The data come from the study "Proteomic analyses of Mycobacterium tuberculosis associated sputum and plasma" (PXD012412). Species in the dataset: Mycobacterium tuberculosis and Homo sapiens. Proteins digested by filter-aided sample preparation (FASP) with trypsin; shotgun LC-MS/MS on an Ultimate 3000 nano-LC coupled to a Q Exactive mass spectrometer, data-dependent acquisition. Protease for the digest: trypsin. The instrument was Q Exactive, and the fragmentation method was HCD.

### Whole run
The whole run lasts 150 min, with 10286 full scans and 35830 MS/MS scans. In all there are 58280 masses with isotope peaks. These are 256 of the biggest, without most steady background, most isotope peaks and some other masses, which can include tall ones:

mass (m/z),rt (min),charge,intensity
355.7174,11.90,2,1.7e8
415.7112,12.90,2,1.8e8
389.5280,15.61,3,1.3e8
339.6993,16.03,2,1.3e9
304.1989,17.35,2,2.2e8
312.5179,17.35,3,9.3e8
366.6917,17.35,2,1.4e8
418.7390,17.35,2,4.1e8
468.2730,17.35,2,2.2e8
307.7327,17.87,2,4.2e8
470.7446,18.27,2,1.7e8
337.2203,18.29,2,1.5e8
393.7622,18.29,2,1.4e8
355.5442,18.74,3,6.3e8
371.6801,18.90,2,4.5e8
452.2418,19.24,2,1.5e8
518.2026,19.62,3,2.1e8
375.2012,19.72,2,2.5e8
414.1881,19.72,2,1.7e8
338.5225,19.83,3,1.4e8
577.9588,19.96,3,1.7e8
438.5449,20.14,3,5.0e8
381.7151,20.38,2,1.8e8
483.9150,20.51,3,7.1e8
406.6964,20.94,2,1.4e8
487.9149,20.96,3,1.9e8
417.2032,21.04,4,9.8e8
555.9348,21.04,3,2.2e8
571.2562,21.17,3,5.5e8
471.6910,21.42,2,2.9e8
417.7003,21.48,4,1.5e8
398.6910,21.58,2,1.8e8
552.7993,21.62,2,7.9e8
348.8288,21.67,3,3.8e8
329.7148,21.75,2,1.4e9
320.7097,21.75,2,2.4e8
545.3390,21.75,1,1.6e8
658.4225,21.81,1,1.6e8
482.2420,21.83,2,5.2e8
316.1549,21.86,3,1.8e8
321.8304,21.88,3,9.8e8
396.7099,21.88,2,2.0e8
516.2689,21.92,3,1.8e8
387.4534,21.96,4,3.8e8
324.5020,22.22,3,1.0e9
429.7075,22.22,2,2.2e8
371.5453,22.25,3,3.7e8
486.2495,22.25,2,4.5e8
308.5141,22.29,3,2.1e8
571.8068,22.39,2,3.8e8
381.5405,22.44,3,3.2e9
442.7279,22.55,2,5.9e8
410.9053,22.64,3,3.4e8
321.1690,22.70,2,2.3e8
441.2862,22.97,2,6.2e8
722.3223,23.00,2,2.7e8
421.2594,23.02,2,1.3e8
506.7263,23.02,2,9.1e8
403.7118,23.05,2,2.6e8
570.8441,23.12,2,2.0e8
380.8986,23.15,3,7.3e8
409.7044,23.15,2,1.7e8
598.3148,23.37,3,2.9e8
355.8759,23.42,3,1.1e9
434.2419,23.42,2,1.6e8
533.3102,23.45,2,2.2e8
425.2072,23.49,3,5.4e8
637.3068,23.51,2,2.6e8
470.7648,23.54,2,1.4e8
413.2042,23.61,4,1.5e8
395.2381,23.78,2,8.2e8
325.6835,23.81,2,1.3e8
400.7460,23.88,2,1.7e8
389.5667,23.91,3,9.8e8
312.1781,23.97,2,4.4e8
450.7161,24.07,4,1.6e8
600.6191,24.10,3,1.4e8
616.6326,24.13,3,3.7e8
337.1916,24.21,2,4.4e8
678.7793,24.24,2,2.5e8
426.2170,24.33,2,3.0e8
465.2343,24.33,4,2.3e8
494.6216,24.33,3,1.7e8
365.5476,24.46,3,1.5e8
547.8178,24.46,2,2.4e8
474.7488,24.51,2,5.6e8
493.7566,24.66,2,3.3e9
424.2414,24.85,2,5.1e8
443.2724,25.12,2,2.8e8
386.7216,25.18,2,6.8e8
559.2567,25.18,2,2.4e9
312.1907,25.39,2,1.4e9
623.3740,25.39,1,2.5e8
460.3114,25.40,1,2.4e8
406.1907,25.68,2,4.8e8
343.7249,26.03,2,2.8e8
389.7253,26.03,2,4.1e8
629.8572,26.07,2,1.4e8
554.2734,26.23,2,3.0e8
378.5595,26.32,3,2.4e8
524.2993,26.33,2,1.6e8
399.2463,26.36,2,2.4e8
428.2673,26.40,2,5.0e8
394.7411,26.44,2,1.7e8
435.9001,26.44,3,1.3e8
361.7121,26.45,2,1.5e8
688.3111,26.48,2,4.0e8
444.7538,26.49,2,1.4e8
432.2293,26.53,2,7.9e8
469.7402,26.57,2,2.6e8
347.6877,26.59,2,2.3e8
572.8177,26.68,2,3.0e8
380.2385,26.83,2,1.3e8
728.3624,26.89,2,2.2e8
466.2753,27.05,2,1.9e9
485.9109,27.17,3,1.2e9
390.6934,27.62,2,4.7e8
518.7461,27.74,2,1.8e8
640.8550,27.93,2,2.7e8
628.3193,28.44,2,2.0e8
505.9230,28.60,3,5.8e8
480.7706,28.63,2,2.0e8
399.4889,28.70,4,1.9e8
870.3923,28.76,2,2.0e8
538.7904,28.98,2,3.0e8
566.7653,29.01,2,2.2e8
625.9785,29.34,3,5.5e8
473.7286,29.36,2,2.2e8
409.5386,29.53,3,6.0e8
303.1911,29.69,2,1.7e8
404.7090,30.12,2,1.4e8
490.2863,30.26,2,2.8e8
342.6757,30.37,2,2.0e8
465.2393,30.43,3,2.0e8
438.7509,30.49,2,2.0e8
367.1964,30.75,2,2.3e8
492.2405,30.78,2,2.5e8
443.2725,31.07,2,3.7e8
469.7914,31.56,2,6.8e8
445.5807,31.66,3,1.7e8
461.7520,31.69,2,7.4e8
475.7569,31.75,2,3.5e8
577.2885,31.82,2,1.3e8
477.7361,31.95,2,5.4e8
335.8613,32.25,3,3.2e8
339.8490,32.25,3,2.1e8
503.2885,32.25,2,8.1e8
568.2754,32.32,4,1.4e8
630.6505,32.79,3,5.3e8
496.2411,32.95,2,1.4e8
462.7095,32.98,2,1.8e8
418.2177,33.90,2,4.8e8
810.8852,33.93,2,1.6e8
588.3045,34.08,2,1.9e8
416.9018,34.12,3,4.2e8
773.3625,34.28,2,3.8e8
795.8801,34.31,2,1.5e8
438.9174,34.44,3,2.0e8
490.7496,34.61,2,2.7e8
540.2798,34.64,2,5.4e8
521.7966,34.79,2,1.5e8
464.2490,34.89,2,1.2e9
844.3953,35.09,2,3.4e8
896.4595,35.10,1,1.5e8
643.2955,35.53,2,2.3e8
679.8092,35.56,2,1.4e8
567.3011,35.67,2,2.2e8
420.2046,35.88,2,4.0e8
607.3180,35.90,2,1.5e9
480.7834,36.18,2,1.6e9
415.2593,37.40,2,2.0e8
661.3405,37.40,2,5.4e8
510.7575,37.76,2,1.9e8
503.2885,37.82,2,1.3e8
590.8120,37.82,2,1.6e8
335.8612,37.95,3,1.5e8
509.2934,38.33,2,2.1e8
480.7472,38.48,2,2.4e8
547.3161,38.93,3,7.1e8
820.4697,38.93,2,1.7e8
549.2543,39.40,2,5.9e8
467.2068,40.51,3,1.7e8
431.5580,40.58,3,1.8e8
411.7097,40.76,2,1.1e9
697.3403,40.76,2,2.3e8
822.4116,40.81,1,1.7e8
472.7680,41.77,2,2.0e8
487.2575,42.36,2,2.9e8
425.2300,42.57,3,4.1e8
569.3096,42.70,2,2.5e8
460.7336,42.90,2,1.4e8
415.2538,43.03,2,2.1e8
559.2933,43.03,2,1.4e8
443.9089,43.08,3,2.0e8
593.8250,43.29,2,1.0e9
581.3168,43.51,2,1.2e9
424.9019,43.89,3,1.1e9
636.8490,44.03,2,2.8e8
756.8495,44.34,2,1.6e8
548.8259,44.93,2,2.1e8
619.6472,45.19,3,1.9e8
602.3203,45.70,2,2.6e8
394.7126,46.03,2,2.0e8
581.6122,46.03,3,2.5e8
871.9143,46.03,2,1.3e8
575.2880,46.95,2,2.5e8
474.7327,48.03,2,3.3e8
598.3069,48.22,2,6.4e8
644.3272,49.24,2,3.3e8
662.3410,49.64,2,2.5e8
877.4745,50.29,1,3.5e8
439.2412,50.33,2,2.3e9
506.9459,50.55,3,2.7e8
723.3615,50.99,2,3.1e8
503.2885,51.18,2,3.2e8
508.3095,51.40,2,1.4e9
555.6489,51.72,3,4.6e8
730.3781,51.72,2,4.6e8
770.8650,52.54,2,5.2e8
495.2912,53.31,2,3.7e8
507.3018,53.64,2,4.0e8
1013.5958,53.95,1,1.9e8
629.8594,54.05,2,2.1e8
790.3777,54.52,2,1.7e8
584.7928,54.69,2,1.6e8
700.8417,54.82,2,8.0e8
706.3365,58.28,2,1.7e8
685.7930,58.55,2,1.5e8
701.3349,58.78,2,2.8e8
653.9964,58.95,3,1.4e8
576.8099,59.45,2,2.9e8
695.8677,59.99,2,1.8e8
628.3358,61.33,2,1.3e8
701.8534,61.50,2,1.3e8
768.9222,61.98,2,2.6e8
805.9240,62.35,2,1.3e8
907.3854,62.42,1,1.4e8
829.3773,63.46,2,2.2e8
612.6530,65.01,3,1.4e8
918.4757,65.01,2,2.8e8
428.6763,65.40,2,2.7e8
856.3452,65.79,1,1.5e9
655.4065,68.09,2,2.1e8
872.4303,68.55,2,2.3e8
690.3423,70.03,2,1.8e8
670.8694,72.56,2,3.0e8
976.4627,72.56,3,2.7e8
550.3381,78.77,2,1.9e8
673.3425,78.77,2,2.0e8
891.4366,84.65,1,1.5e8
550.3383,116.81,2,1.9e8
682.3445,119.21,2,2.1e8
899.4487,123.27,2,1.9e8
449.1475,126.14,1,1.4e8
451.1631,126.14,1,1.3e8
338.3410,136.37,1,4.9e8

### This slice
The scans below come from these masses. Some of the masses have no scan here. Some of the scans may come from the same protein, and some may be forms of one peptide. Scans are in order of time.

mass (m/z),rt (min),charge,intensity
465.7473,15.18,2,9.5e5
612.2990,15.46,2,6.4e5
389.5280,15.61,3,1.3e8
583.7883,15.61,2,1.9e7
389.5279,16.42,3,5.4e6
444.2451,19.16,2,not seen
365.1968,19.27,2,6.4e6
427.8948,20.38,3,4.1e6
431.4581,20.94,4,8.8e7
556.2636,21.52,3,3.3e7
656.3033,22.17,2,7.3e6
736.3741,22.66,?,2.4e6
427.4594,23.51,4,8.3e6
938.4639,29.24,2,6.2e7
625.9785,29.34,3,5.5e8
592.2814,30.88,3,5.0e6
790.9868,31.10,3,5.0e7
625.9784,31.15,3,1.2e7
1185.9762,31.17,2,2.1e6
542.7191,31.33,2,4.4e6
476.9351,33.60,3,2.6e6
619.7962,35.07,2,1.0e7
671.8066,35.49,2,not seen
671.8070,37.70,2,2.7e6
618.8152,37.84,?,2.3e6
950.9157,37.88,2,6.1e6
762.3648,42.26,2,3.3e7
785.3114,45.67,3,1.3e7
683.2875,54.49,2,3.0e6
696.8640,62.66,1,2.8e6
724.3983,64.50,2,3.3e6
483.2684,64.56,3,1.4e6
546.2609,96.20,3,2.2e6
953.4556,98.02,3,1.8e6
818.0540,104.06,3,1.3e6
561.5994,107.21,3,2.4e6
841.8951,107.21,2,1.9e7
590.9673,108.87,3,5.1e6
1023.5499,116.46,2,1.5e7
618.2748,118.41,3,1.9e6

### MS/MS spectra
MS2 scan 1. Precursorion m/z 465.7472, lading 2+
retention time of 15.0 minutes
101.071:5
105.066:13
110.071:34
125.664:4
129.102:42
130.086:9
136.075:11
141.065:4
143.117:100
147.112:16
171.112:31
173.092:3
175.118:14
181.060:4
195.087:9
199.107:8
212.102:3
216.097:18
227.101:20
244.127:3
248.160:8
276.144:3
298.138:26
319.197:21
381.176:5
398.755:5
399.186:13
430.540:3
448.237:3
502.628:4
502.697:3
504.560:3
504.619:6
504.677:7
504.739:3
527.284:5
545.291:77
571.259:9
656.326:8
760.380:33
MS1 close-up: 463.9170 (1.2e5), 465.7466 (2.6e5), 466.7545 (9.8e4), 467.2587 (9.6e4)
What each peak is:
a2	143.117
y5	545.291
y1-H2O	129.102
y7	760.380
b2	171.112
int PEA	298.138
y3	319.197
int PE	227.101
int SQ	216.097
y1	147.112
int PEAT	399.186
y1-NH3	130.086
y6-NH3	656.326
y2	248.160
int PE-CO	199.107
y5-H2O	527.284
Q immonium	101.071
int AT	173.092
y4	448.237
Best candidate: AVSQPEATK
How sure: 99%
Other possibilities: none

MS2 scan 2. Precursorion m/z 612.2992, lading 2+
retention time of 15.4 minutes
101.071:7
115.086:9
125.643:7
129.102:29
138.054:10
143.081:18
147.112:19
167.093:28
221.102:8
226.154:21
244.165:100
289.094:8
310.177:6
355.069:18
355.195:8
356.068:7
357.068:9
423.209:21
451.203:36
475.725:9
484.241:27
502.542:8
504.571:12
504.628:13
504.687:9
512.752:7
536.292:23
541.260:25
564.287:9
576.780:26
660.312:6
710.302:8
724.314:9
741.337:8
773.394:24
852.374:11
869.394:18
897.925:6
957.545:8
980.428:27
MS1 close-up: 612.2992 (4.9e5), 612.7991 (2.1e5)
What each peak is:
y2	244.165
b5	451.203
y1-H2O	129.102
b9	980.428
y7^2	484.241
y10^2	576.780
y9^2	541.260
y6	773.394
a6	536.292
a5	423.209
y2-H2O	226.154
y1	147.112
b2	143.081
b8	852.374
a2	115.086
b7	724.314
y7-NH3^2	475.725
b6	564.287
int C(+57.02)Q	289.094
y3-NH3	355.195
Q immonium	101.071
y8^2	512.752
y5	660.312
Best candidate: AAGGH(+57.02)LC(+57.02)QQPK
How sure: 90%
Other possibilities: none

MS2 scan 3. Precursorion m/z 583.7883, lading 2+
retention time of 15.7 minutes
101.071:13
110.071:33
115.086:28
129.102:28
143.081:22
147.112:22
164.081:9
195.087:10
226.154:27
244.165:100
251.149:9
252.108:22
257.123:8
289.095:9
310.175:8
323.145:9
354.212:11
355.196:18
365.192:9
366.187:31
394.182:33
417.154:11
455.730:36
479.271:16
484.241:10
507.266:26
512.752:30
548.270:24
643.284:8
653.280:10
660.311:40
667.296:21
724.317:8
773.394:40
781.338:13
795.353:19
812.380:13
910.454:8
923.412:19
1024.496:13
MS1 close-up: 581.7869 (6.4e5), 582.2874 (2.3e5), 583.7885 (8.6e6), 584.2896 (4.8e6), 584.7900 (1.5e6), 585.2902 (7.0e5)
Compared with scan 2, the neutral mass is about 57.02 Da lighter. Shared peaks include scan 2's b2, y1, y2, y5 and y6. Moved by the same mass: scan 2's b5 to 394.182, b6 to 507.266, b7 to 667.296, b8 to 795.353, b9 to 923.412.
What each peak is:
y2	244.165
y6	773.394
y5	660.311
y7^2	455.730
H immonium	110.071
b5	394.182
a5	366.187
y9^2	512.752
a2	115.086
y1-H2O	129.102
y2-H2O	226.154
b6	507.266
y10^2	548.270
int GGH	252.108
b2	143.081
y1	147.112
b7	667.296
b9	923.412
b8	795.353
y3-NH3	355.196
a6	479.271
y9	1024.496
Q immonium	101.071
y3-H2O	354.212
int C(+57.02)QQ	417.154
y8^2	484.241
int GH	195.087
int C(+57.02)Q	289.095
int GGHL	365.192
int HL	251.149
int AGGH	323.145
b4	257.123
y5-NH3	643.284
y7	910.454
Best candidate: AAGGHLC(+57.02)QQPK
How sure: 99%
Other possibilities: none

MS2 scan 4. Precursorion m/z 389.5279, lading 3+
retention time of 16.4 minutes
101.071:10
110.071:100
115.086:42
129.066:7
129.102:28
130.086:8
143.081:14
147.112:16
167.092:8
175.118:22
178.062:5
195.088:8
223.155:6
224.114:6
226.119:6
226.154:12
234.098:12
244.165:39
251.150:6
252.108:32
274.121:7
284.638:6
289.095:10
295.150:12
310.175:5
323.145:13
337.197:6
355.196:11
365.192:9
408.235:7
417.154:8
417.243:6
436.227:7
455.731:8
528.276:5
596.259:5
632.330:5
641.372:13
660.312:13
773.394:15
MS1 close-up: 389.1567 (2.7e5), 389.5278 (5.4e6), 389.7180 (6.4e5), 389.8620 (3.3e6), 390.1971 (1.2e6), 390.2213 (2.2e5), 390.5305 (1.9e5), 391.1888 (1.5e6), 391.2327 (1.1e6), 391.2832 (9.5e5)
The same neutral mass as scan 3, in a different charge state. Recurring here: that scan's b2, y1, y2, y5, y6 and y7^2.
What each peak is:
H immonium	110.071
a2	115.086
y2	244.165
int GGH	252.108
y1-H2O	129.102
y1	147.112
y6	773.394
b2	143.081
int AGGH	323.145
y5	660.312
y2-H2O	226.154
y3-NH3	355.196
int C(+57.02)Q	289.095
Q immonium	101.071
int GGHL	365.192
y7^2	455.731
int GH-CO	167.092
y1-NH3	130.086
int GH	195.088
int C(+57.02)QQ	417.154
int LC(+57.02)	274.121
int AG	129.066
int QP	226.119
int HL	251.150
int HL-CO	223.155
Best candidate: AAGGHLC(+57.02)QQPK
How sure: 99%
Other possibilities: none

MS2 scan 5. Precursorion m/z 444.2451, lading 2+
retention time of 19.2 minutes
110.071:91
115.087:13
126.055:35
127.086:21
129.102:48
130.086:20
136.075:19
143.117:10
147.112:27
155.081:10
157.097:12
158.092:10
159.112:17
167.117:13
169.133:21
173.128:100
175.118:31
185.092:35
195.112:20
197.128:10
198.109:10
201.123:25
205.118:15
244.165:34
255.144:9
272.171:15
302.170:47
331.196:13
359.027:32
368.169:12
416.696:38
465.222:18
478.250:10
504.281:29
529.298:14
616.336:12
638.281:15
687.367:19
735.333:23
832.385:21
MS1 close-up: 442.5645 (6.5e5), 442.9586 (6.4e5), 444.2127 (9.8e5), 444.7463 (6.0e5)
What each peak is:
a2	173.128
b3	302.170
y1	175.118
b2	201.123
y2	272.171
b5	529.298
b6	616.336
y1-NH3	158.092
y2-NH3	255.144
Best candidate: TVTVQSPR
How sure: 70%
Other possibilities: IGTSTSPPK (confidence 10%)
The evidence is split between these peptides.

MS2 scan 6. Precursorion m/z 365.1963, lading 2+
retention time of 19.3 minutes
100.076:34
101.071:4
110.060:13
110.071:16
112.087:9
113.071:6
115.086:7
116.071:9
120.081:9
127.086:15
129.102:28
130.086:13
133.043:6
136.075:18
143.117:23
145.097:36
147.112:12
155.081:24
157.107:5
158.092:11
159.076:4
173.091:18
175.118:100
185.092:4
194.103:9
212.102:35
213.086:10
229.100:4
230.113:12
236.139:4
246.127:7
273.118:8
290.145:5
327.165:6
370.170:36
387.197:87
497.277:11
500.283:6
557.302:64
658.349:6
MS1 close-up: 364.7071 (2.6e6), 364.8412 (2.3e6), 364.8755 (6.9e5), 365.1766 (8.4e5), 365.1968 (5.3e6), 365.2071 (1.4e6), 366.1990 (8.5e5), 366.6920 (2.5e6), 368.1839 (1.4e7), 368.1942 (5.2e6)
What each peak is:
y1	175.118
y3	387.197
y5	557.302
y3-NH3	370.170
a2	145.097
b3-H2O	212.102
b2-H2O	155.081
b2	173.091
b3	230.113
y1-NH3	158.092
int PD	213.086
R-NH3 immonium	112.087
y2-NH3	273.118
y6	658.349
y4	500.283
y1-H2O	157.107
y2	290.145
int PD-CO	185.092
int TG	159.076
Best candidate: ATGIPDR
How sure: 99%
Other possibilities: none

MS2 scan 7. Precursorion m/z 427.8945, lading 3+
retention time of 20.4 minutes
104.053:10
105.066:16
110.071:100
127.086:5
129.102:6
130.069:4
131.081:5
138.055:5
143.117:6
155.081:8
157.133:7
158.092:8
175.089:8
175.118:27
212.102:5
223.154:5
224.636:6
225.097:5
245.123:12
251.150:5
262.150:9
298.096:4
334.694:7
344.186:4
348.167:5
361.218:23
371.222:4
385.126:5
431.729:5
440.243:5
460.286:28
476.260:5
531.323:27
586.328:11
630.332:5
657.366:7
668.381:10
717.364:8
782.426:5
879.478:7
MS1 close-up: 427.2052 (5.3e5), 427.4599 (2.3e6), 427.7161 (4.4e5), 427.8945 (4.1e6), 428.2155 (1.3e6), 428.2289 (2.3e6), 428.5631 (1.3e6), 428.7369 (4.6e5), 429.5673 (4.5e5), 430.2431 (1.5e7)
What each peak is:
H immonium	110.071
y4	460.286
y5	531.323
y1	175.118
y3	361.218
y2-NH3	245.123
y6	668.381
M immonium	104.053
y2	262.150
y1-NH3	158.092
a2	157.133
y6^2	334.694
y8	879.478
y8^2	440.243
y7	782.426
y8-NH3^2	431.729
int PN	212.102
Best candidate: LAM(+15.99)APNHAVVSR
How sure: 99%
Other possibilities: none

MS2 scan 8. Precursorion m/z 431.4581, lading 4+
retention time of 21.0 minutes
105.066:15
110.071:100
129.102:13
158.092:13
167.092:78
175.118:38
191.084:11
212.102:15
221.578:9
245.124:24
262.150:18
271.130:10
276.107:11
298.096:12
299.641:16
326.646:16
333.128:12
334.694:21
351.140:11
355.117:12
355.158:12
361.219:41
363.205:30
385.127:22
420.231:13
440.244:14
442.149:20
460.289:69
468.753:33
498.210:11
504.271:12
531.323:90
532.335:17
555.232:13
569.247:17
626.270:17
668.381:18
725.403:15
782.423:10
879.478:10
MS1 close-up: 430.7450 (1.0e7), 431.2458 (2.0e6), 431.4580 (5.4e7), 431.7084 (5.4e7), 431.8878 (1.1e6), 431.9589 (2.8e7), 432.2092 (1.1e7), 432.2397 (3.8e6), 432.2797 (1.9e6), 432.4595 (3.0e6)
Against scan 7, this peptide measures about 441.14 Da heavier. Recurring here: scan 7's y3, y4, y5, y6, y6^2, y7, y8 and y8^2.
What each peak is:
H immonium	110.071
y5	531.323
y4	460.289
y3	361.219
y1	175.118
y2-NH3	245.124
y6^2	334.694
b3	442.149
y6	668.381
y2	262.150
b5	626.270
int PN	212.102
y8^2	440.244
b4	555.232
y1-NH3	158.092
int C(+57.02)H	298.096
y8	879.478
y7	782.423
b3^2	221.578
Best candidate: (+57.02)-SC(+57.02)HLAM(+15.99)APNHAVVSR
How sure: 55%
Other possibilities: SC(+57.02)H(+57.02)LAM(+15.99)APNHAVVSR (confidence 15%)
Localization is not certain.

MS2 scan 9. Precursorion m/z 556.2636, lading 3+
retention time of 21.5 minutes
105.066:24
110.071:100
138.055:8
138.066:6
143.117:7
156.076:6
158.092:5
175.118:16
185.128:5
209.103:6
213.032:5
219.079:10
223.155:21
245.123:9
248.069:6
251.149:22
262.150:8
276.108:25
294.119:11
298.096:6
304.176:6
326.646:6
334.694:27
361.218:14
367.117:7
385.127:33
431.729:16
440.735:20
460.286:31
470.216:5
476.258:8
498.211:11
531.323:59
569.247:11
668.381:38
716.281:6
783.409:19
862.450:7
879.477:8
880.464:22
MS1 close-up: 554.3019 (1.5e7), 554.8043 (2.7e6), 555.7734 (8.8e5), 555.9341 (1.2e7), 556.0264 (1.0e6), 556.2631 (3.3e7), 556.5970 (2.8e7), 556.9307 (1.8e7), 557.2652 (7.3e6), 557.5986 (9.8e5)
Compared with scan 7, this peptide measures about 385.11 Da heavier. Recurring here: scan 7's y1, y2, y3, y4, y5, y6 and y6^2.
What each peak is:
H immonium	110.071
y5	531.323
y6	668.381
b3	385.127
y4	460.286
y6^2	334.694
y8	880.464
int HL	251.149
int HL-CO	223.155
y8^2	440.735
y7	783.409
y8-H2O^2	431.729
y1	175.118
y3	361.218
b5	569.247
b4	498.211
int AM(+15.99)	219.079
y2-NH3	245.123
y2	262.150
b3-H2O	367.117
y8-H2O	862.450
int HA	209.103
int C(+57.02)H	298.096
b6	716.281
b2	248.069
int LA	185.128
y1-NH3	158.092
a4	470.216
Best candidate: SC(+57.02)HLAM(+15.99)APN(+0.98)HAVVSR
How sure: 99%
Other possibilities: none

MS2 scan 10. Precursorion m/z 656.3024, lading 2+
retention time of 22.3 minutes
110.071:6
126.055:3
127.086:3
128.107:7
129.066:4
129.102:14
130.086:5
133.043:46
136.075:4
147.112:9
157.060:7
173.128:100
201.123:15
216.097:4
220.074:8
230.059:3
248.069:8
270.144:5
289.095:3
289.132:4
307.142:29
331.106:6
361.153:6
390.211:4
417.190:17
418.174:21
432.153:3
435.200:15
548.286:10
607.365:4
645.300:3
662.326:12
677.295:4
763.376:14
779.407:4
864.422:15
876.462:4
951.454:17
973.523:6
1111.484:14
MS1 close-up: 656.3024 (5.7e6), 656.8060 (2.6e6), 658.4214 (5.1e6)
What each peak is:
a2	173.128
C(cam) immonium	133.043
y2	307.142
y3-NH3	418.174
y8	951.454
y3-H2O	417.190
y3	435.200
y7	864.422
b2	201.123
y1-H2O	129.102
y6	763.376
y9	1111.484
y5	662.326
y4	548.286
y1	147.112
int C(+57.02)S-CO	220.074
int C(+57.02)S	248.069
b3	361.153
y1-NH3	130.086
int TN	216.097
y2-H2O	289.132
int QC(+57.02)	289.095
y5-NH3	645.300
int C(+57.02)S-H2O	230.059
Best candidate: SIC(+57.02)STTNIQC(+57.02)K
How sure: 99%
Other possibilities: none

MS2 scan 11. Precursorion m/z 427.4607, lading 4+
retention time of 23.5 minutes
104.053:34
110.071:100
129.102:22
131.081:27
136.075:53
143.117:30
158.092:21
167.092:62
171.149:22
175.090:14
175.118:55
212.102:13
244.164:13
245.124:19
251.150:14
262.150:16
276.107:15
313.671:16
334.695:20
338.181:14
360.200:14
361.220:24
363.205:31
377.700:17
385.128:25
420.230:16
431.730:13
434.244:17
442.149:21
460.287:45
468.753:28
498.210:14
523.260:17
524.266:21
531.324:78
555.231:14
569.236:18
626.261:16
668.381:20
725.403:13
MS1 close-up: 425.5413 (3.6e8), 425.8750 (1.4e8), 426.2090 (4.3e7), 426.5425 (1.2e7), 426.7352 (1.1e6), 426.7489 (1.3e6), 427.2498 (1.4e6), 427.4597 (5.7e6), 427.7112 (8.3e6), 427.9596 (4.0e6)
What each peak is: -
Best candidate: unassigned

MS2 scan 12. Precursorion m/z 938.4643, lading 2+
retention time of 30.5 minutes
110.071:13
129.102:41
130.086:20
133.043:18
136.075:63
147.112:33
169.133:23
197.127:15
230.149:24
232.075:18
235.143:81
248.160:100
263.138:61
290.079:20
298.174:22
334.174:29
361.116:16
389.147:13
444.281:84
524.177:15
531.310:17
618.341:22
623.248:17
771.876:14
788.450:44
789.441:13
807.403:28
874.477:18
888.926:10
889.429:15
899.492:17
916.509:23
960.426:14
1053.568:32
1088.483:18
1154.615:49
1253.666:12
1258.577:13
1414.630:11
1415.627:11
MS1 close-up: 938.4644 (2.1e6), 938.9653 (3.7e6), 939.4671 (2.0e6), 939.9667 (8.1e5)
What each peak is:
y2	248.160
y4	444.281
a2	235.143
Y immonium	136.075
b2	263.138
y11	1154.615
y8	788.450
y1-H2O	129.102
y1	147.112
y10	1053.568
b3	334.174
y15^2	807.403
y2-H2O	230.149
int PV-CO	169.133
y9	916.509
y6	618.341
int PVT	298.174
int C(+57.02)E	290.079
y1-NH3	130.086
int AC(+57.02)	232.075
C(cam) immonium	133.043
b9	1088.483
y9-NH3	899.492
b5	623.248
y5	531.310
int AC(+57.02)E	361.116
int YAC(+57.02)E	524.177
int PV	197.127
y16^2 iso1	889.429
b8	960.426
y14^2	771.876
int C(+57.02)EV	389.147
H immonium	110.071
b11	1258.577
y12	1253.666
b13-NH3	1415.627
b13-H2O	1414.630
y16^2	888.926
Best candidate: VYAC(+57.02)EVTHQGLSSPVTK
How sure: 99%
Other possibilities: none

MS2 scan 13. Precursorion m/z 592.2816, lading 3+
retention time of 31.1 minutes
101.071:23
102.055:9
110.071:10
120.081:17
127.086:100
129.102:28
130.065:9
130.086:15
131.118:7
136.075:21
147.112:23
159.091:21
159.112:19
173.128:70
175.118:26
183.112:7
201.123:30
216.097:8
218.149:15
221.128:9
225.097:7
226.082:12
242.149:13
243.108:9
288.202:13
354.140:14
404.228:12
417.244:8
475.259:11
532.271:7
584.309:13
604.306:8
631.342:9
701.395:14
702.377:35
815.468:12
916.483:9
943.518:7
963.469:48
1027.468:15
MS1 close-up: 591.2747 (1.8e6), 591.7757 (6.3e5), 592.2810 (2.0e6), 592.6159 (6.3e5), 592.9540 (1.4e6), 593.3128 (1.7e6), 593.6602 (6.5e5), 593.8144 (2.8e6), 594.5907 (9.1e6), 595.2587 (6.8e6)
What each peak is:
a2	173.128
b2	201.123
y1-H2O	129.102
Q immonium	101.071
y1	147.112
W immonium	159.091
y1-NH3	130.086
y2	218.149
y3	404.228
E immonium	102.055
y5	604.306
b2-H2O	183.112
Best candidate: TVLQNTDGNNNEAWAK
How sure: 65%
Other possibilities: TVIQNTDGNNNEAWAK (confidence 25%)
These differ only by I and L, which have the same mass.

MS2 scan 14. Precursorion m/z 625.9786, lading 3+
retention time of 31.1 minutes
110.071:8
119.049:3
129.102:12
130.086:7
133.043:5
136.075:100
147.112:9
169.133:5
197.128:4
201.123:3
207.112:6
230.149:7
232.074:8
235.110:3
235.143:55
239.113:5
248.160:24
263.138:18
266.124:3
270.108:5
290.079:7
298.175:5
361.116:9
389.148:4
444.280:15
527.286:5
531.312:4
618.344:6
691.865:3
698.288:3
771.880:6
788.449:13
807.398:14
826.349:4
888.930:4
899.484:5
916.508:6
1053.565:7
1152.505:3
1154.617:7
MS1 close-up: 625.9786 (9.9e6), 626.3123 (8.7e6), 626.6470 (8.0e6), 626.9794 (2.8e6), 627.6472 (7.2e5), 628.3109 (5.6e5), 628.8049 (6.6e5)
The same neutral mass as scan 12, at another charge. Recurring here: scan 12's y6, y8, y9, y10, y11, y14^2, y15^2 and y16^2.
What each peak is:
Y immonium	136.075
a2	235.143
y2	248.160
b2	263.138
y4	444.280
y15^2	807.398
y8	788.449
y1-H2O	129.102
y1	147.112
int AC(+57.02)E	361.116
int AC(+57.02)	232.074
H immonium	110.071
y1-NH3	130.086
y10	1053.565
y2-H2O	230.149
int C(+57.02)E	290.079
y11	1154.617
y14^2	771.880
y6	618.344
y9	916.508
C(cam) immonium	133.043
y10^2	527.286
int PV-CO	169.133
y9-NH3	899.484
int TH	239.113
int PVT	298.175
y5	531.312
int PV	197.128
int C(+57.02)EV	389.148
y16^2	888.930
y13^2	691.865
int HQ	266.124
int VT	201.123
Best candidate: VYAC(+57.02)EVTHQGLSSPVTK
How sure: 99%
Other possibilities: none

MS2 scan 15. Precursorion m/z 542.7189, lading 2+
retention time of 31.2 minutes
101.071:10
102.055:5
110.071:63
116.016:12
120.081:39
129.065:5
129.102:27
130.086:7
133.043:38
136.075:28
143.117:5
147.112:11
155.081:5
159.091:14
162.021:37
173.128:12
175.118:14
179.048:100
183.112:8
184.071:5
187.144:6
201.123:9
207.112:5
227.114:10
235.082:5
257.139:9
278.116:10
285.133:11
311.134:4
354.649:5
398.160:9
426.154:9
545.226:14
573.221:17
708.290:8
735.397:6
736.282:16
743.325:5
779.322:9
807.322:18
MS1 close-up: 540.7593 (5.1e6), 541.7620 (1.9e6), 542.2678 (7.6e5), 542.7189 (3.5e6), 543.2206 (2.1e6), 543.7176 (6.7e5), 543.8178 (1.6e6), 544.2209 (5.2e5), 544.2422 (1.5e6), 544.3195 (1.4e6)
What each peak is:
y1	179.048
H immonium	110.071
F immonium	120.081
C(cam) immonium	133.043
Y immonium	136.075
b7	807.322
b5	573.221
b6	736.282
a5	545.226
int HF	285.133
a2	101.071
y2	278.116
a4	398.160
b4	426.154
int HF-CO	257.139
a7	779.322
a6	708.290
b2	129.065
Best candidate: AGC(+57.02)HFYAVC(+57.02)
How sure: 99%
Other possibilities: none

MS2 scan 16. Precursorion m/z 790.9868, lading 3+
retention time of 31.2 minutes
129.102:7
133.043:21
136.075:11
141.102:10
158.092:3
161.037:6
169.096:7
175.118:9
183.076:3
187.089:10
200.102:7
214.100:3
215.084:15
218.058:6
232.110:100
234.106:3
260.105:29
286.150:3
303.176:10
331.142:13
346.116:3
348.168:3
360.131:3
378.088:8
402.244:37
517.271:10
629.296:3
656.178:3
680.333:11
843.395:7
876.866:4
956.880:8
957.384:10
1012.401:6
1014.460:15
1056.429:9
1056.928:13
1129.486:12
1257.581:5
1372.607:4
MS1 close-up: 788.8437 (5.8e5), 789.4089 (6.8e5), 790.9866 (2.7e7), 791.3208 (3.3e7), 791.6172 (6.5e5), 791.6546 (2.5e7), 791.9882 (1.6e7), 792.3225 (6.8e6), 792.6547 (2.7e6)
What each peak is:
a2	232.110
y4	402.244
b2	260.105
a1	133.043
y9	1014.460
b3	331.142
y18^2 iso1	1056.928
y10	1129.486
Y immonium	136.075
y6	680.333
y3	303.176
y16^2 iso1	957.384
y5	517.271
y1	175.118
y18^2	1056.429
int C(+57.02)GC(+57.02)	378.088
y16^2	956.880
y7	843.395
int AQ	200.102
int C(+57.02)G	218.058
y17-NH3^2	1012.401
y11	1257.581
y15^2	876.866
y12	1372.607
int QC(+57.02)G	346.116
y3-NH3	286.150
int AQC(+57.02)	360.131
y1-NH3	158.092
y11^2	629.296
Best candidate: C(+57.02)VAQC(+57.02)GC(+57.02)YDKDGNYYDVGAR
How sure: 99%
Other possibilities: none

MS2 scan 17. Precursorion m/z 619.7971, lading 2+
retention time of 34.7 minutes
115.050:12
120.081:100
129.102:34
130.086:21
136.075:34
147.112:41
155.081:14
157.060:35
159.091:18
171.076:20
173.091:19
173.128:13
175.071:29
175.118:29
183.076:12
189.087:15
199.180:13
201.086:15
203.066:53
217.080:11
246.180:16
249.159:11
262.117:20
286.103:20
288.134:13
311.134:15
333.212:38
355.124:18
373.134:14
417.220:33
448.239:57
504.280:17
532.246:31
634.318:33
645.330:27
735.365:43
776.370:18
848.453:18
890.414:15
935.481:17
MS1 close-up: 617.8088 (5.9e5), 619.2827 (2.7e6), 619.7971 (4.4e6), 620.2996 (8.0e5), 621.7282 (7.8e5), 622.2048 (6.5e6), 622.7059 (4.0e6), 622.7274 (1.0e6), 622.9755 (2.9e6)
What each peak is:
y4	448.239
b2	203.066
y6	735.365
y1	147.112
y3	333.212
y1-H2O	129.102
y5	634.318
a2	175.071
y1-NH3	130.086
int TS-H2O	171.076
b3-H2O	286.103
y7	848.453
W immonium	159.091
y8	935.481
y2	246.180
int TS	189.087
b4-H2O	373.134
int TW	288.134
int DT	217.080
Best candidate: SDTSLTWN(+0.98)SVK
How sure: 99%
Other possibilities: none

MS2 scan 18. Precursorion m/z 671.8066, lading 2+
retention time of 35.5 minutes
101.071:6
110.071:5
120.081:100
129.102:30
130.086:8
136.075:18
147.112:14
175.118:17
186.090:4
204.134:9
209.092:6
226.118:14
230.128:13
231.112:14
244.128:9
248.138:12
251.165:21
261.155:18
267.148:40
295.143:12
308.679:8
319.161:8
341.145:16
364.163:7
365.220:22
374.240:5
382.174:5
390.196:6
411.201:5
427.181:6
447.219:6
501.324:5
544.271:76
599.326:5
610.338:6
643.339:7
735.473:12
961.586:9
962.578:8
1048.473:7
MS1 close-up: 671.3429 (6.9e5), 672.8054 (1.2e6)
What each peak is:
F immonium	120.081
y5	544.271
a2	267.148
y1-H2O	129.102
int PGA	226.118
y1	147.112
b2	295.143
y1-NH3	130.086
y2	319.161
y10	1048.473
b3-H2O	364.163
y6	643.339
y4	447.219
y3	390.196
b3	382.174
Best candidate: FFSASC(+57.02)VPGAD(+57.02)K
How sure: 75%
Other possibilities: none

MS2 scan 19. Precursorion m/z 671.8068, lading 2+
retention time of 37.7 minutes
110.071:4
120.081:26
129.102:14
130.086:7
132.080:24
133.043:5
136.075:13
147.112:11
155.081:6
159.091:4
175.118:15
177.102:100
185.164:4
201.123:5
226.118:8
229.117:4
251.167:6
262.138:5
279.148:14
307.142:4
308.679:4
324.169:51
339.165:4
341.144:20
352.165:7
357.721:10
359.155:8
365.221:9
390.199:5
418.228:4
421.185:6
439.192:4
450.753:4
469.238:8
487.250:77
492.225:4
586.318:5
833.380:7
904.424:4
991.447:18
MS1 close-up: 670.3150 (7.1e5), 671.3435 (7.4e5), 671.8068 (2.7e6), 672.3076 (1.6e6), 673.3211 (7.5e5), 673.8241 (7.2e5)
What each peak is:
a1	177.102
y5	487.250
a2	324.169
F immonium	120.081
int PGAD	341.144
y10	991.447
y1-H2O	129.102
y1	147.112
y5-H2O	469.238
int PGA	226.118
b2	352.165
y1-NH3	130.086
y8	833.380
int PG	155.081
b3-H2O	421.185
y6	586.318
C(cam) immonium	133.043
y4	390.199
y2	262.138
y9	904.424
b4-H2O	492.225
b3	439.192
Best candidate: (+57.02)-FFSASC(+57.02)VPGADK
How sure: 70%
Other possibilities: none

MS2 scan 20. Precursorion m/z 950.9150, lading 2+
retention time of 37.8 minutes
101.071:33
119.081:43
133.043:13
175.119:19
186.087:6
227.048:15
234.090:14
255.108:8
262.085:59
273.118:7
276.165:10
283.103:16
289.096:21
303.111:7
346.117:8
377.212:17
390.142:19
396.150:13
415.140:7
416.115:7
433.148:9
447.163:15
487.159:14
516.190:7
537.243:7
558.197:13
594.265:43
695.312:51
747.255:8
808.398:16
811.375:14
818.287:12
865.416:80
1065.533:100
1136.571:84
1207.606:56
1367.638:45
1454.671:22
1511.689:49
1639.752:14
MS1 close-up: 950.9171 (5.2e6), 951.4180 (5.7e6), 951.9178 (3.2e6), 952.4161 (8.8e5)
What each peak is:
y10	1065.533
y11	1136.571
y8	865.416
b2	262.085
y12	1207.606
y6	695.312
y15	1511.689
y13	1367.638
y5	594.265
Q immonium	101.071
y14	1454.671
int C(+57.02)Q	289.096
y1	175.119
b3	390.142
y3	377.212
y7	808.398
b4	447.163
y16	1639.752
a2	234.090
y16-H2O^2	811.375
C(cam) immonium	133.043
b8-H2O	818.287
y2	276.165
int C(+57.02)QGS	433.148
int QGS-H2O	255.108
int C(+57.02)QG	346.117
b7-H2O	747.255
int C(+57.02)AA	303.111
y4	537.243
b5-H2O	516.190
int QGS	273.118
int QG	186.087
Best candidate: TC(+57.02)QGSC(+57.02)AALSGLTGC(+57.02)TTR
How sure: 99%
Other possibilities: none

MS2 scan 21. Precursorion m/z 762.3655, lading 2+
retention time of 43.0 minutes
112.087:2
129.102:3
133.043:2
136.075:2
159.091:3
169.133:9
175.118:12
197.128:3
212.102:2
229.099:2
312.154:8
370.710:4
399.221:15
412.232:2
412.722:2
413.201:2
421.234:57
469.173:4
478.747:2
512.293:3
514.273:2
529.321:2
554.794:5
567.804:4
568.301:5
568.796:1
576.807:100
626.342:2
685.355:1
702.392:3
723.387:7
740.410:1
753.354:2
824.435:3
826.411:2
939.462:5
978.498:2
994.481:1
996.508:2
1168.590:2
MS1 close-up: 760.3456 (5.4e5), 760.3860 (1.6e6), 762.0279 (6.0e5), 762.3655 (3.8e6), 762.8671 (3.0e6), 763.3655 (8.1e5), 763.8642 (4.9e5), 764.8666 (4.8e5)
What each peak is: -
Best candidate: no confident match

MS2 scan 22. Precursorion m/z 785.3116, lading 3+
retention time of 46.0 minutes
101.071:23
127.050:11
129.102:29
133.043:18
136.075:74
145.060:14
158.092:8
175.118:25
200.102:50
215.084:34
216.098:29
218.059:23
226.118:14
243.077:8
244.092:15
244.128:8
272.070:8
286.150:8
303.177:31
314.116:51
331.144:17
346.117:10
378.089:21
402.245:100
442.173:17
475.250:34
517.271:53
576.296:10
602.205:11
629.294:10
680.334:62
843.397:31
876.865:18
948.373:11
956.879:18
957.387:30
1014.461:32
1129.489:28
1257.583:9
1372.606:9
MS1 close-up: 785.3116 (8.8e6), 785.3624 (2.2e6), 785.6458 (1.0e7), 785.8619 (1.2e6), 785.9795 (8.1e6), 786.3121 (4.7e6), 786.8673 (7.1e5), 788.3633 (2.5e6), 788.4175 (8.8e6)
Relative to scan 16, this peptide measures about 17.03 Da lighter. Recurring here: that scan's y7, y9, y10, y11, y11^2, y12, y15^2 and y16^2.
What each peak is:
y4	402.245
Y immonium	136.075
y6	680.334
y5	517.271
y9	1014.461
y7	843.397
y3	303.177
y16^2 iso1	957.387
y10	1129.489
y1	175.118
int C(+57.02)G	218.059
int C(+57.02)GC(+57.02)	378.089
a1	133.043
y15^2	876.865
y16^2	956.879
b3	331.144
b4	442.173
b5	602.205
y16-NH3^2	948.373
y11^2	629.294
y11	1257.583
y12	1372.606
int DK	244.128
y1-NH3	158.092
int Q(-17.03)C(+57.02)	272.070
y3-NH3	286.150
Best candidate: C(+57.02)VAQ(-17.03)C(+57.02)GC(+57.02)YDKDGNYYDVGAR
How sure: 70%
Other possibilities: none

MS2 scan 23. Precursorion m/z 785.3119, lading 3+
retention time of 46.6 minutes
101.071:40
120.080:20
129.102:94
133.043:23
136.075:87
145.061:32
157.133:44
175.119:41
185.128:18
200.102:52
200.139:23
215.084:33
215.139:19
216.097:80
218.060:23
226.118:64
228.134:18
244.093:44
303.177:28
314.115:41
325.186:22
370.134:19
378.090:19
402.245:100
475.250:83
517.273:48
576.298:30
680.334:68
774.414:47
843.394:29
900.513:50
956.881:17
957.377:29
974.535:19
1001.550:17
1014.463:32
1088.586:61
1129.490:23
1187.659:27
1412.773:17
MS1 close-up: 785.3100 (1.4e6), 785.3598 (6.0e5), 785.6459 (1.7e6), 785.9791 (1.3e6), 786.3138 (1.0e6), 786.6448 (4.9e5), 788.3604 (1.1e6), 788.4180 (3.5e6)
Relative to scan 16, the neutral mass is about 17.02 Da lighter. Recurring here: that scan's y3, y4, y5, y6, y7, y9, y10 and y16^2. Shifted by that mass: scan 16's b3 to 314.115.
What each peak is:
y4	402.245
Y immonium	136.075
y6	680.334
y5	517.273
y1	175.119
b3	314.115
Q immonium	101.071
a2	215.084
y9	1014.463
y7	843.394
y16^2 iso1	957.377
y3	303.177
C(cam) immonium	133.043
y10	1129.490
int C(+57.02)GC(+57.02)	378.090
int VGA	228.134
y16^2	956.881
Best candidate: C(+39.99)VAQC(+57.02)GC(+57.02)YDKDGNYYDVGAR
How sure: 70%
Other possibilities: none

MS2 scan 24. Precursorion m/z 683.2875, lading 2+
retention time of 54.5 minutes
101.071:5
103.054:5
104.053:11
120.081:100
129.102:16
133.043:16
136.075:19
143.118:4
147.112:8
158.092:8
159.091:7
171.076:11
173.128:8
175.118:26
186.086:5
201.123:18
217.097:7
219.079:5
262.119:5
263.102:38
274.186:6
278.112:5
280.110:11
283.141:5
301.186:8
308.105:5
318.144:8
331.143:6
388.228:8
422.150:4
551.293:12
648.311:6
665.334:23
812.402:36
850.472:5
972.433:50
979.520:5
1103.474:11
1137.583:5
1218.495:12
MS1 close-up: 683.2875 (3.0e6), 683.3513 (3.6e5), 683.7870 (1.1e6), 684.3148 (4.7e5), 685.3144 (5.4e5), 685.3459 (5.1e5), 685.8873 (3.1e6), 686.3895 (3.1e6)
What each peak is:
F immonium	120.081
y7	972.433
b2	263.102
y6	812.402
y1	175.118
y5	665.334
Y immonium	136.075
C(cam) immonium	133.043
y4	551.293
y9	1218.495
y8	1103.474
M immonium	104.053
int C(+57.02)F-CO	280.110
y1-NH3	158.092
y3	388.228
y2	274.186
y5-NH3	648.311
int C(+57.02)F	308.105
int FN	262.119
int NY	278.112
int C(+57.02)FN	422.150
Best candidate: FN(+0.98)MC(+57.02)FNYNVR
How sure: 99%
Other possibilities: none

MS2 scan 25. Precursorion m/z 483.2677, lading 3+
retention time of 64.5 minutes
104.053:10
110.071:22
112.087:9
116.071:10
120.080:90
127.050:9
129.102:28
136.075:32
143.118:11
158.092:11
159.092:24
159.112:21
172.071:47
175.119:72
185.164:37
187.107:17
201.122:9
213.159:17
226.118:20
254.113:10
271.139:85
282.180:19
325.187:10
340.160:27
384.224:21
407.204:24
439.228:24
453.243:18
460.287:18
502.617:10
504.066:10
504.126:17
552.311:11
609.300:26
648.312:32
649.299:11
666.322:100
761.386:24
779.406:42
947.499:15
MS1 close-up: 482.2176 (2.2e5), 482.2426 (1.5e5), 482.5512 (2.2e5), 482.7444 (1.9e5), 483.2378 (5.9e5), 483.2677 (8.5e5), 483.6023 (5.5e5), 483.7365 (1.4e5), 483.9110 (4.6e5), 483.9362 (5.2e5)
What each peak is:
y6	666.322
b3	271.139
y1	175.119
b2	172.071
y7	779.406
int VL-CO	185.164
y6-H2O	648.312
y5	609.300
y3	407.204
int VS-CO	159.112
b4	384.224
int VL	213.159
int VS	187.107
y9-H2O	947.499
b6-H2O	552.311
y6-NH3	649.299
y1-NH3	158.092
M immonium	104.053
b3-NH3	254.113
R-NH3 immonium	112.087
Best candidate: NGVLVSVLGTTTMR
How sure: 99%
Other possibilities: none

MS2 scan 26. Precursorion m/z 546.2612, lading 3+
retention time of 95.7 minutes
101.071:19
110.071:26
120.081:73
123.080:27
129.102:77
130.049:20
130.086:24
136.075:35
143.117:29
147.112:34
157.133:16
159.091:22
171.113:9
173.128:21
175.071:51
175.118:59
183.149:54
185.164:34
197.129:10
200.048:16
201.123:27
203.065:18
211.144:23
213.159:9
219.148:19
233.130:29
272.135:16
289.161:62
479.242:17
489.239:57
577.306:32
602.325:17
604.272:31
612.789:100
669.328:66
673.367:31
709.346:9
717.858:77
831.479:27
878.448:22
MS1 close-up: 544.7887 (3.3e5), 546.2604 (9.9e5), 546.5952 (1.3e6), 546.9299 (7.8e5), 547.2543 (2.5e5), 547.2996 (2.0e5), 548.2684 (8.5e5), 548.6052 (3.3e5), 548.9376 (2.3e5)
What each peak is: -
Best candidate: no confident match

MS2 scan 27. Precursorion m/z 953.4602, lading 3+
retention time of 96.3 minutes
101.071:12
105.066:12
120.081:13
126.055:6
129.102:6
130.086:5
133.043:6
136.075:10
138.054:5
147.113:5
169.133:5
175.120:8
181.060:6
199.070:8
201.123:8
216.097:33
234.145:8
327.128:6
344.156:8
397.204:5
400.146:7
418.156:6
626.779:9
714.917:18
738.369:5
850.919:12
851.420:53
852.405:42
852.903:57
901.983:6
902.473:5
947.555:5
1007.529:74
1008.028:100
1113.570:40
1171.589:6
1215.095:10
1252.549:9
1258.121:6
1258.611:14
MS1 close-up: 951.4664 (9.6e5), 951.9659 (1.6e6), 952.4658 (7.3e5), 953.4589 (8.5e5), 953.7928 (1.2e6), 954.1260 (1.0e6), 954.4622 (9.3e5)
What each peak is:
y18^2 iso1	1008.028
y18^2	1007.529
y20^2	1113.570
b2	216.097
y13^2	714.917
Q immonium	101.071
Y immonium	136.075
y1	175.120
b3	344.156
b2-NH3	199.070
y16^2	901.983
int QSSD	418.156
y23^2	1258.121
C(cam) immonium	133.043
b3-NH3	327.128
y9	947.555
Best candidate: SQQSSDPDPNC(+57.02)VDRPVEGYLAVAVVR
How sure: 90%
Other possibilities: none

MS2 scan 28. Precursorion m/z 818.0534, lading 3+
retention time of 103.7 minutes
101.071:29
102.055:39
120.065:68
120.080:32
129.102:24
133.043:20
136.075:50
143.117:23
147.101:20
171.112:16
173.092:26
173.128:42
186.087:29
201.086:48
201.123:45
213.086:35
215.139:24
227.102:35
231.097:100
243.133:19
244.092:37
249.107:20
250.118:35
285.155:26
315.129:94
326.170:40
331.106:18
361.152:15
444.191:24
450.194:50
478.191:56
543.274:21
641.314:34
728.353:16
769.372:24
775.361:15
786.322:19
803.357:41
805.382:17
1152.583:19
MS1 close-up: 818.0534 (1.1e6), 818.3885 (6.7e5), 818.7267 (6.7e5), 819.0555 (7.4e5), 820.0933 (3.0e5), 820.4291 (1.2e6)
What each peak is:
y2-H2O	231.097
b3	315.129
y1	120.065
b4	478.191
Y immonium	136.075
a4	450.194
b2	201.086
int SI	201.123
int SI-CO	173.128
b7	803.357
int PEV	326.170
y1-H2O	102.055
int EN	244.092
int PE	227.102
int PEVSID	641.314
int GQ	186.087
Q immonium	101.071
a2	173.092
int QVG	285.155
int LT	215.139
y2	249.107
C(cam) immonium	133.043
int LE	243.133
b7-NH3	786.322
int C(+57.02)SL	361.152
a7	775.361
Best candidate: AENYPEVSIDQVGQVLTC(+57.02)SLET
How sure: 90%
Other possibilities: none

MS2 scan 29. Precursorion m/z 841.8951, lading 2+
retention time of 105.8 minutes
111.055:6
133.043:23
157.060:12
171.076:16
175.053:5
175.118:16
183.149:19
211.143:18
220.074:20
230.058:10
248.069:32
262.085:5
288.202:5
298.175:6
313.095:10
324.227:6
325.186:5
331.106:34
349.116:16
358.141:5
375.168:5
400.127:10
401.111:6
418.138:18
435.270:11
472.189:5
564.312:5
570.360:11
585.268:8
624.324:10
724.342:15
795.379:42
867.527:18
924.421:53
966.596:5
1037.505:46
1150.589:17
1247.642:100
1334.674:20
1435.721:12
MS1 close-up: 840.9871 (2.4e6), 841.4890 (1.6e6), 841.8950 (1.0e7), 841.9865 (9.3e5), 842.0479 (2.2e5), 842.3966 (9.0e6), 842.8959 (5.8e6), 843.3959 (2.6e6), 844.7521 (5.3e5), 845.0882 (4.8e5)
What each peak is:
y10	1247.642
y7	924.421
y8	1037.505
y6	795.379
b3-H2O	331.106
b2	248.069
a1	133.043
y11	1334.674
a2	220.074
int PL-CO	183.149
b4-H2O	418.138
int PL	211.143
y9	1150.589
y1	175.118
b3	349.116
y5	724.342
y12	1435.721
y3	435.270
y10^2	624.324
b2-H2O	230.058
int SPL	298.175
int PLL	324.227
y4	564.312
y2	288.202
Best candidate: C(+57.02)STSPLLEAC(+57.02)EFLR
How sure: 99%
Other possibilities: none

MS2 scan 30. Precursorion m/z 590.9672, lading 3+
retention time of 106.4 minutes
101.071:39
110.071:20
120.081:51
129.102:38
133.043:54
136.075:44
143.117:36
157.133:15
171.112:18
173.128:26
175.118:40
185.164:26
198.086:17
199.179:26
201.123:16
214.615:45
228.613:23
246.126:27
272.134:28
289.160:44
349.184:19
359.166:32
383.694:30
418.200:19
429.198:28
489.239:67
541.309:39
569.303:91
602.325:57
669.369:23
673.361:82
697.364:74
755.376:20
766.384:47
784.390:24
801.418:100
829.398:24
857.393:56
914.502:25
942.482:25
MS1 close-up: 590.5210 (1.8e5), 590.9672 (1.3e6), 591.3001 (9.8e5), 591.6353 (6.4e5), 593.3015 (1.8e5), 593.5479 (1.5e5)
What each peak is:
y7	801.418
b5	569.303
y6	673.361
b6	697.364
y4	489.239
y5	602.325
b7	857.393
C(cam) immonium	133.043
y2	289.160
y1	175.118
a5	541.309
Q immonium	101.071
b3	359.166
b7^2	429.198
b2	272.134
y8	914.502
a7	829.398
y7-NH3	784.390
a6	669.369
b4^2	228.613
b6^2	349.184
y3	418.200
Best candidate: RDSPIQC(+57.02)IQAIAENR
How sure: 99%
Other possibilities: none

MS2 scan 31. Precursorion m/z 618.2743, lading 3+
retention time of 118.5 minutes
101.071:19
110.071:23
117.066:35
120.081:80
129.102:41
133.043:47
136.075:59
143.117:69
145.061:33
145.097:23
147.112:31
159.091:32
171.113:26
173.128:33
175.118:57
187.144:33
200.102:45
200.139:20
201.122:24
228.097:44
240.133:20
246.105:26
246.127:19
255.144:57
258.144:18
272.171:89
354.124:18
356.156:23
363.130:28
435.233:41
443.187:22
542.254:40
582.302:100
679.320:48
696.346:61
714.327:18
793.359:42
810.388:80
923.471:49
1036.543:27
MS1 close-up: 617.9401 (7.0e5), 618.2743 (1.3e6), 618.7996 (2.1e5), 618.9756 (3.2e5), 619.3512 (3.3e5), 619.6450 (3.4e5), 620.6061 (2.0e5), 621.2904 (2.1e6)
What each peak is:
y1	175.118
C(cam) immonium	133.043
a2	173.128
b2	201.122
Best candidate: VTDC(+57.02)RDTGSSRAPNC(+57.02)R at M+1
How sure: 45%
Other possibilities: none

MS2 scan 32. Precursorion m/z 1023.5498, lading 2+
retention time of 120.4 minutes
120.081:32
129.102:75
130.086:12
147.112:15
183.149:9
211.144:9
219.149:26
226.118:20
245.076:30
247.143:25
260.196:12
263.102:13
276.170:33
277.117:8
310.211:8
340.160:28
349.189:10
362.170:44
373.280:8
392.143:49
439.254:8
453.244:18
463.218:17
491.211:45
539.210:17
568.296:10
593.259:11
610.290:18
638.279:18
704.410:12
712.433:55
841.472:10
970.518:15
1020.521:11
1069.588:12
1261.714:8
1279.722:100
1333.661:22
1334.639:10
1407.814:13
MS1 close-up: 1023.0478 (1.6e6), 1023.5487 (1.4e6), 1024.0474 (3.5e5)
What each peak is: -
Best candidate: unknown
Part of the spectrum fits: VFDEFKPLVEEPQNLIK, charge 2, m/z 1023.05; its peaks: y1 147.112, b2 247.143, y2 260.196, b3 362.170, y3 373.280, b4 491.211, b5 638.279, y6 712.433, y8 970.518, y9 1069.588, y11 1279.722, b11 1333.661, y12 1407.814

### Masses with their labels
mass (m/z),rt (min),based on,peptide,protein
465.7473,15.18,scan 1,AVSQPEATK,LTF
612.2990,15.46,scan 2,AAGGH(+57.02)LC(+57.02)QQPK,MUC5B
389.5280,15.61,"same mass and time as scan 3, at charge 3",AAGGHLC(+57.02)QQPK,MUC5B
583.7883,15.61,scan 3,AAGGHLC(+57.02)QQPK,MUC5B
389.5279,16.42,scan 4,AAGGHLC(+57.02)QQPK,MUC5B
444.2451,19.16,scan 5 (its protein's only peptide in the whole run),TVTVQSPR (uncertain),"CIROZ, if the peptide is right (rests on one peptide)"
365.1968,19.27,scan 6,ATGIPDR,IGKV3-20 (or a close relative)
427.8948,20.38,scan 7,LAM(+15.99)APNHAVVSR,LTF
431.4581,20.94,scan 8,(+57.02)-SC(+57.02)HLAM(+15.99)APNHAVVSR (uncertain),"LTF, if the peptide is right"
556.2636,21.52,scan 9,SC(+57.02)HLAM(+15.99)APN(+0.98)HAVVSR,LTF
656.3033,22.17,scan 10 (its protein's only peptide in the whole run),SIC(+57.02)STTNIQC(+57.02)K,RNASE4 (rests on one peptide)
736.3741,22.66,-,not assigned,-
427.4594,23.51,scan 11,not assigned,-
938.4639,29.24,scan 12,VYAC(+57.02)EVTHQGLSSPVTK,Immunoglobulin kappa light chain (P0DOX7) (or a close relative)
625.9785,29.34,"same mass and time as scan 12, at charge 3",VYAC(+57.02)EVTHQGLSSPVTK,Immunoglobulin kappa light chain (P0DOX7) (or a close relative)
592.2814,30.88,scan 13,TVLQNTDGNNNEAWAK (I or L uncertain),LTF
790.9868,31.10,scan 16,C(+57.02)VAQC(+57.02)GC(+57.02)YDKDGNYYDVGAR,MUC5B
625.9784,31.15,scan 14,VYAC(+57.02)EVTHQGLSSPVTK,Immunoglobulin kappa light chain (P0DOX7) (or a close relative)
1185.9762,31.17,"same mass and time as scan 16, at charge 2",C(+57.02)VAQC(+57.02)GC(+57.02)YDKDGNYYDVGAR,MUC5B
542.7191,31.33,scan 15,AGC(+57.02)HFYAVC(+57.02),MUC5B
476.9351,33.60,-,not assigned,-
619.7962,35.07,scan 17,SDTSLTWN(+0.98)SVK,LTF
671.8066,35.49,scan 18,FFSASC(+57.02)VPGAD(+57.02)K (uncertain),"LTF, if the peptide is right"
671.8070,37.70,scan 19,(+57.02)-FFSASC(+57.02)VPGADK (uncertain),"LTF, if the peptide is right"
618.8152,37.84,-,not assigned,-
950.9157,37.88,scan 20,TC(+57.02)QGSC(+57.02)AALSGLTGC(+57.02)TTR,FCGBP
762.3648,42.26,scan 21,not assigned,-
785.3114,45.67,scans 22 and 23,C(+39.99)VAQC(+57.02)GC(+57.02)YDKDGNYYDVGAR (uncertain),"MUC5B, if the peptide is right"
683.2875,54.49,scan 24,FN(+0.98)MC(+57.02)FNYNVR,MUC5B
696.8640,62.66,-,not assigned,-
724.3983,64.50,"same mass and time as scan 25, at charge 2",NGVLVSVLGTTTMR,MUC5B
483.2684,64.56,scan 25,NGVLVSVLGTTTMR,MUC5B
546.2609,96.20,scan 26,not assigned,-
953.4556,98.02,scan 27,SQQSSDPDPNC(+57.02)VDRPVEGYLAVAVVR,LTF
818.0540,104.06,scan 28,AENYPEVSIDQVGQVLTC(+57.02)SLET,MUC5B
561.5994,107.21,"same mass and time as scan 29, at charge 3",C(+57.02)STSPLLEAC(+57.02)EFLR,LTF
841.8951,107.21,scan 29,C(+57.02)STSPLLEAC(+57.02)EFLR,LTF
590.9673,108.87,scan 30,RDSPIQC(+57.02)IQAIAENR,LTF
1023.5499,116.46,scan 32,not assigned,-
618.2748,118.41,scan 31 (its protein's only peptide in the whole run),VTDC(+57.02)RDTGSSRAPNC(+57.02)R at M+1 (only a guess),"RNASE4, if the peptide is right (rests on one peptide)"

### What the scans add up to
- Scans 1, 7, 9, 13, 17, 27, 29 and 30: 8 peptides of Lactotransferrin (LTF, P02788). These scans cover residues 29-37, 58-72, 436-461, 463-473, 568-583, 607-621 and 696-709 of its 710 residues. Scans 8, 18 and 19 may belong here too.
- Scans 2, 3, 4, 15, 16, 24, 25 and 28: 6 peptides of Mucin-5B (MUC5B, Q9HC84). These scans cover residues 1214-1233, 1535-1545, 1832-1853, 1866-1875, 4965-4973 and 5174-5187 of its 5762 residues. Scans 22 and 23 may belong here too.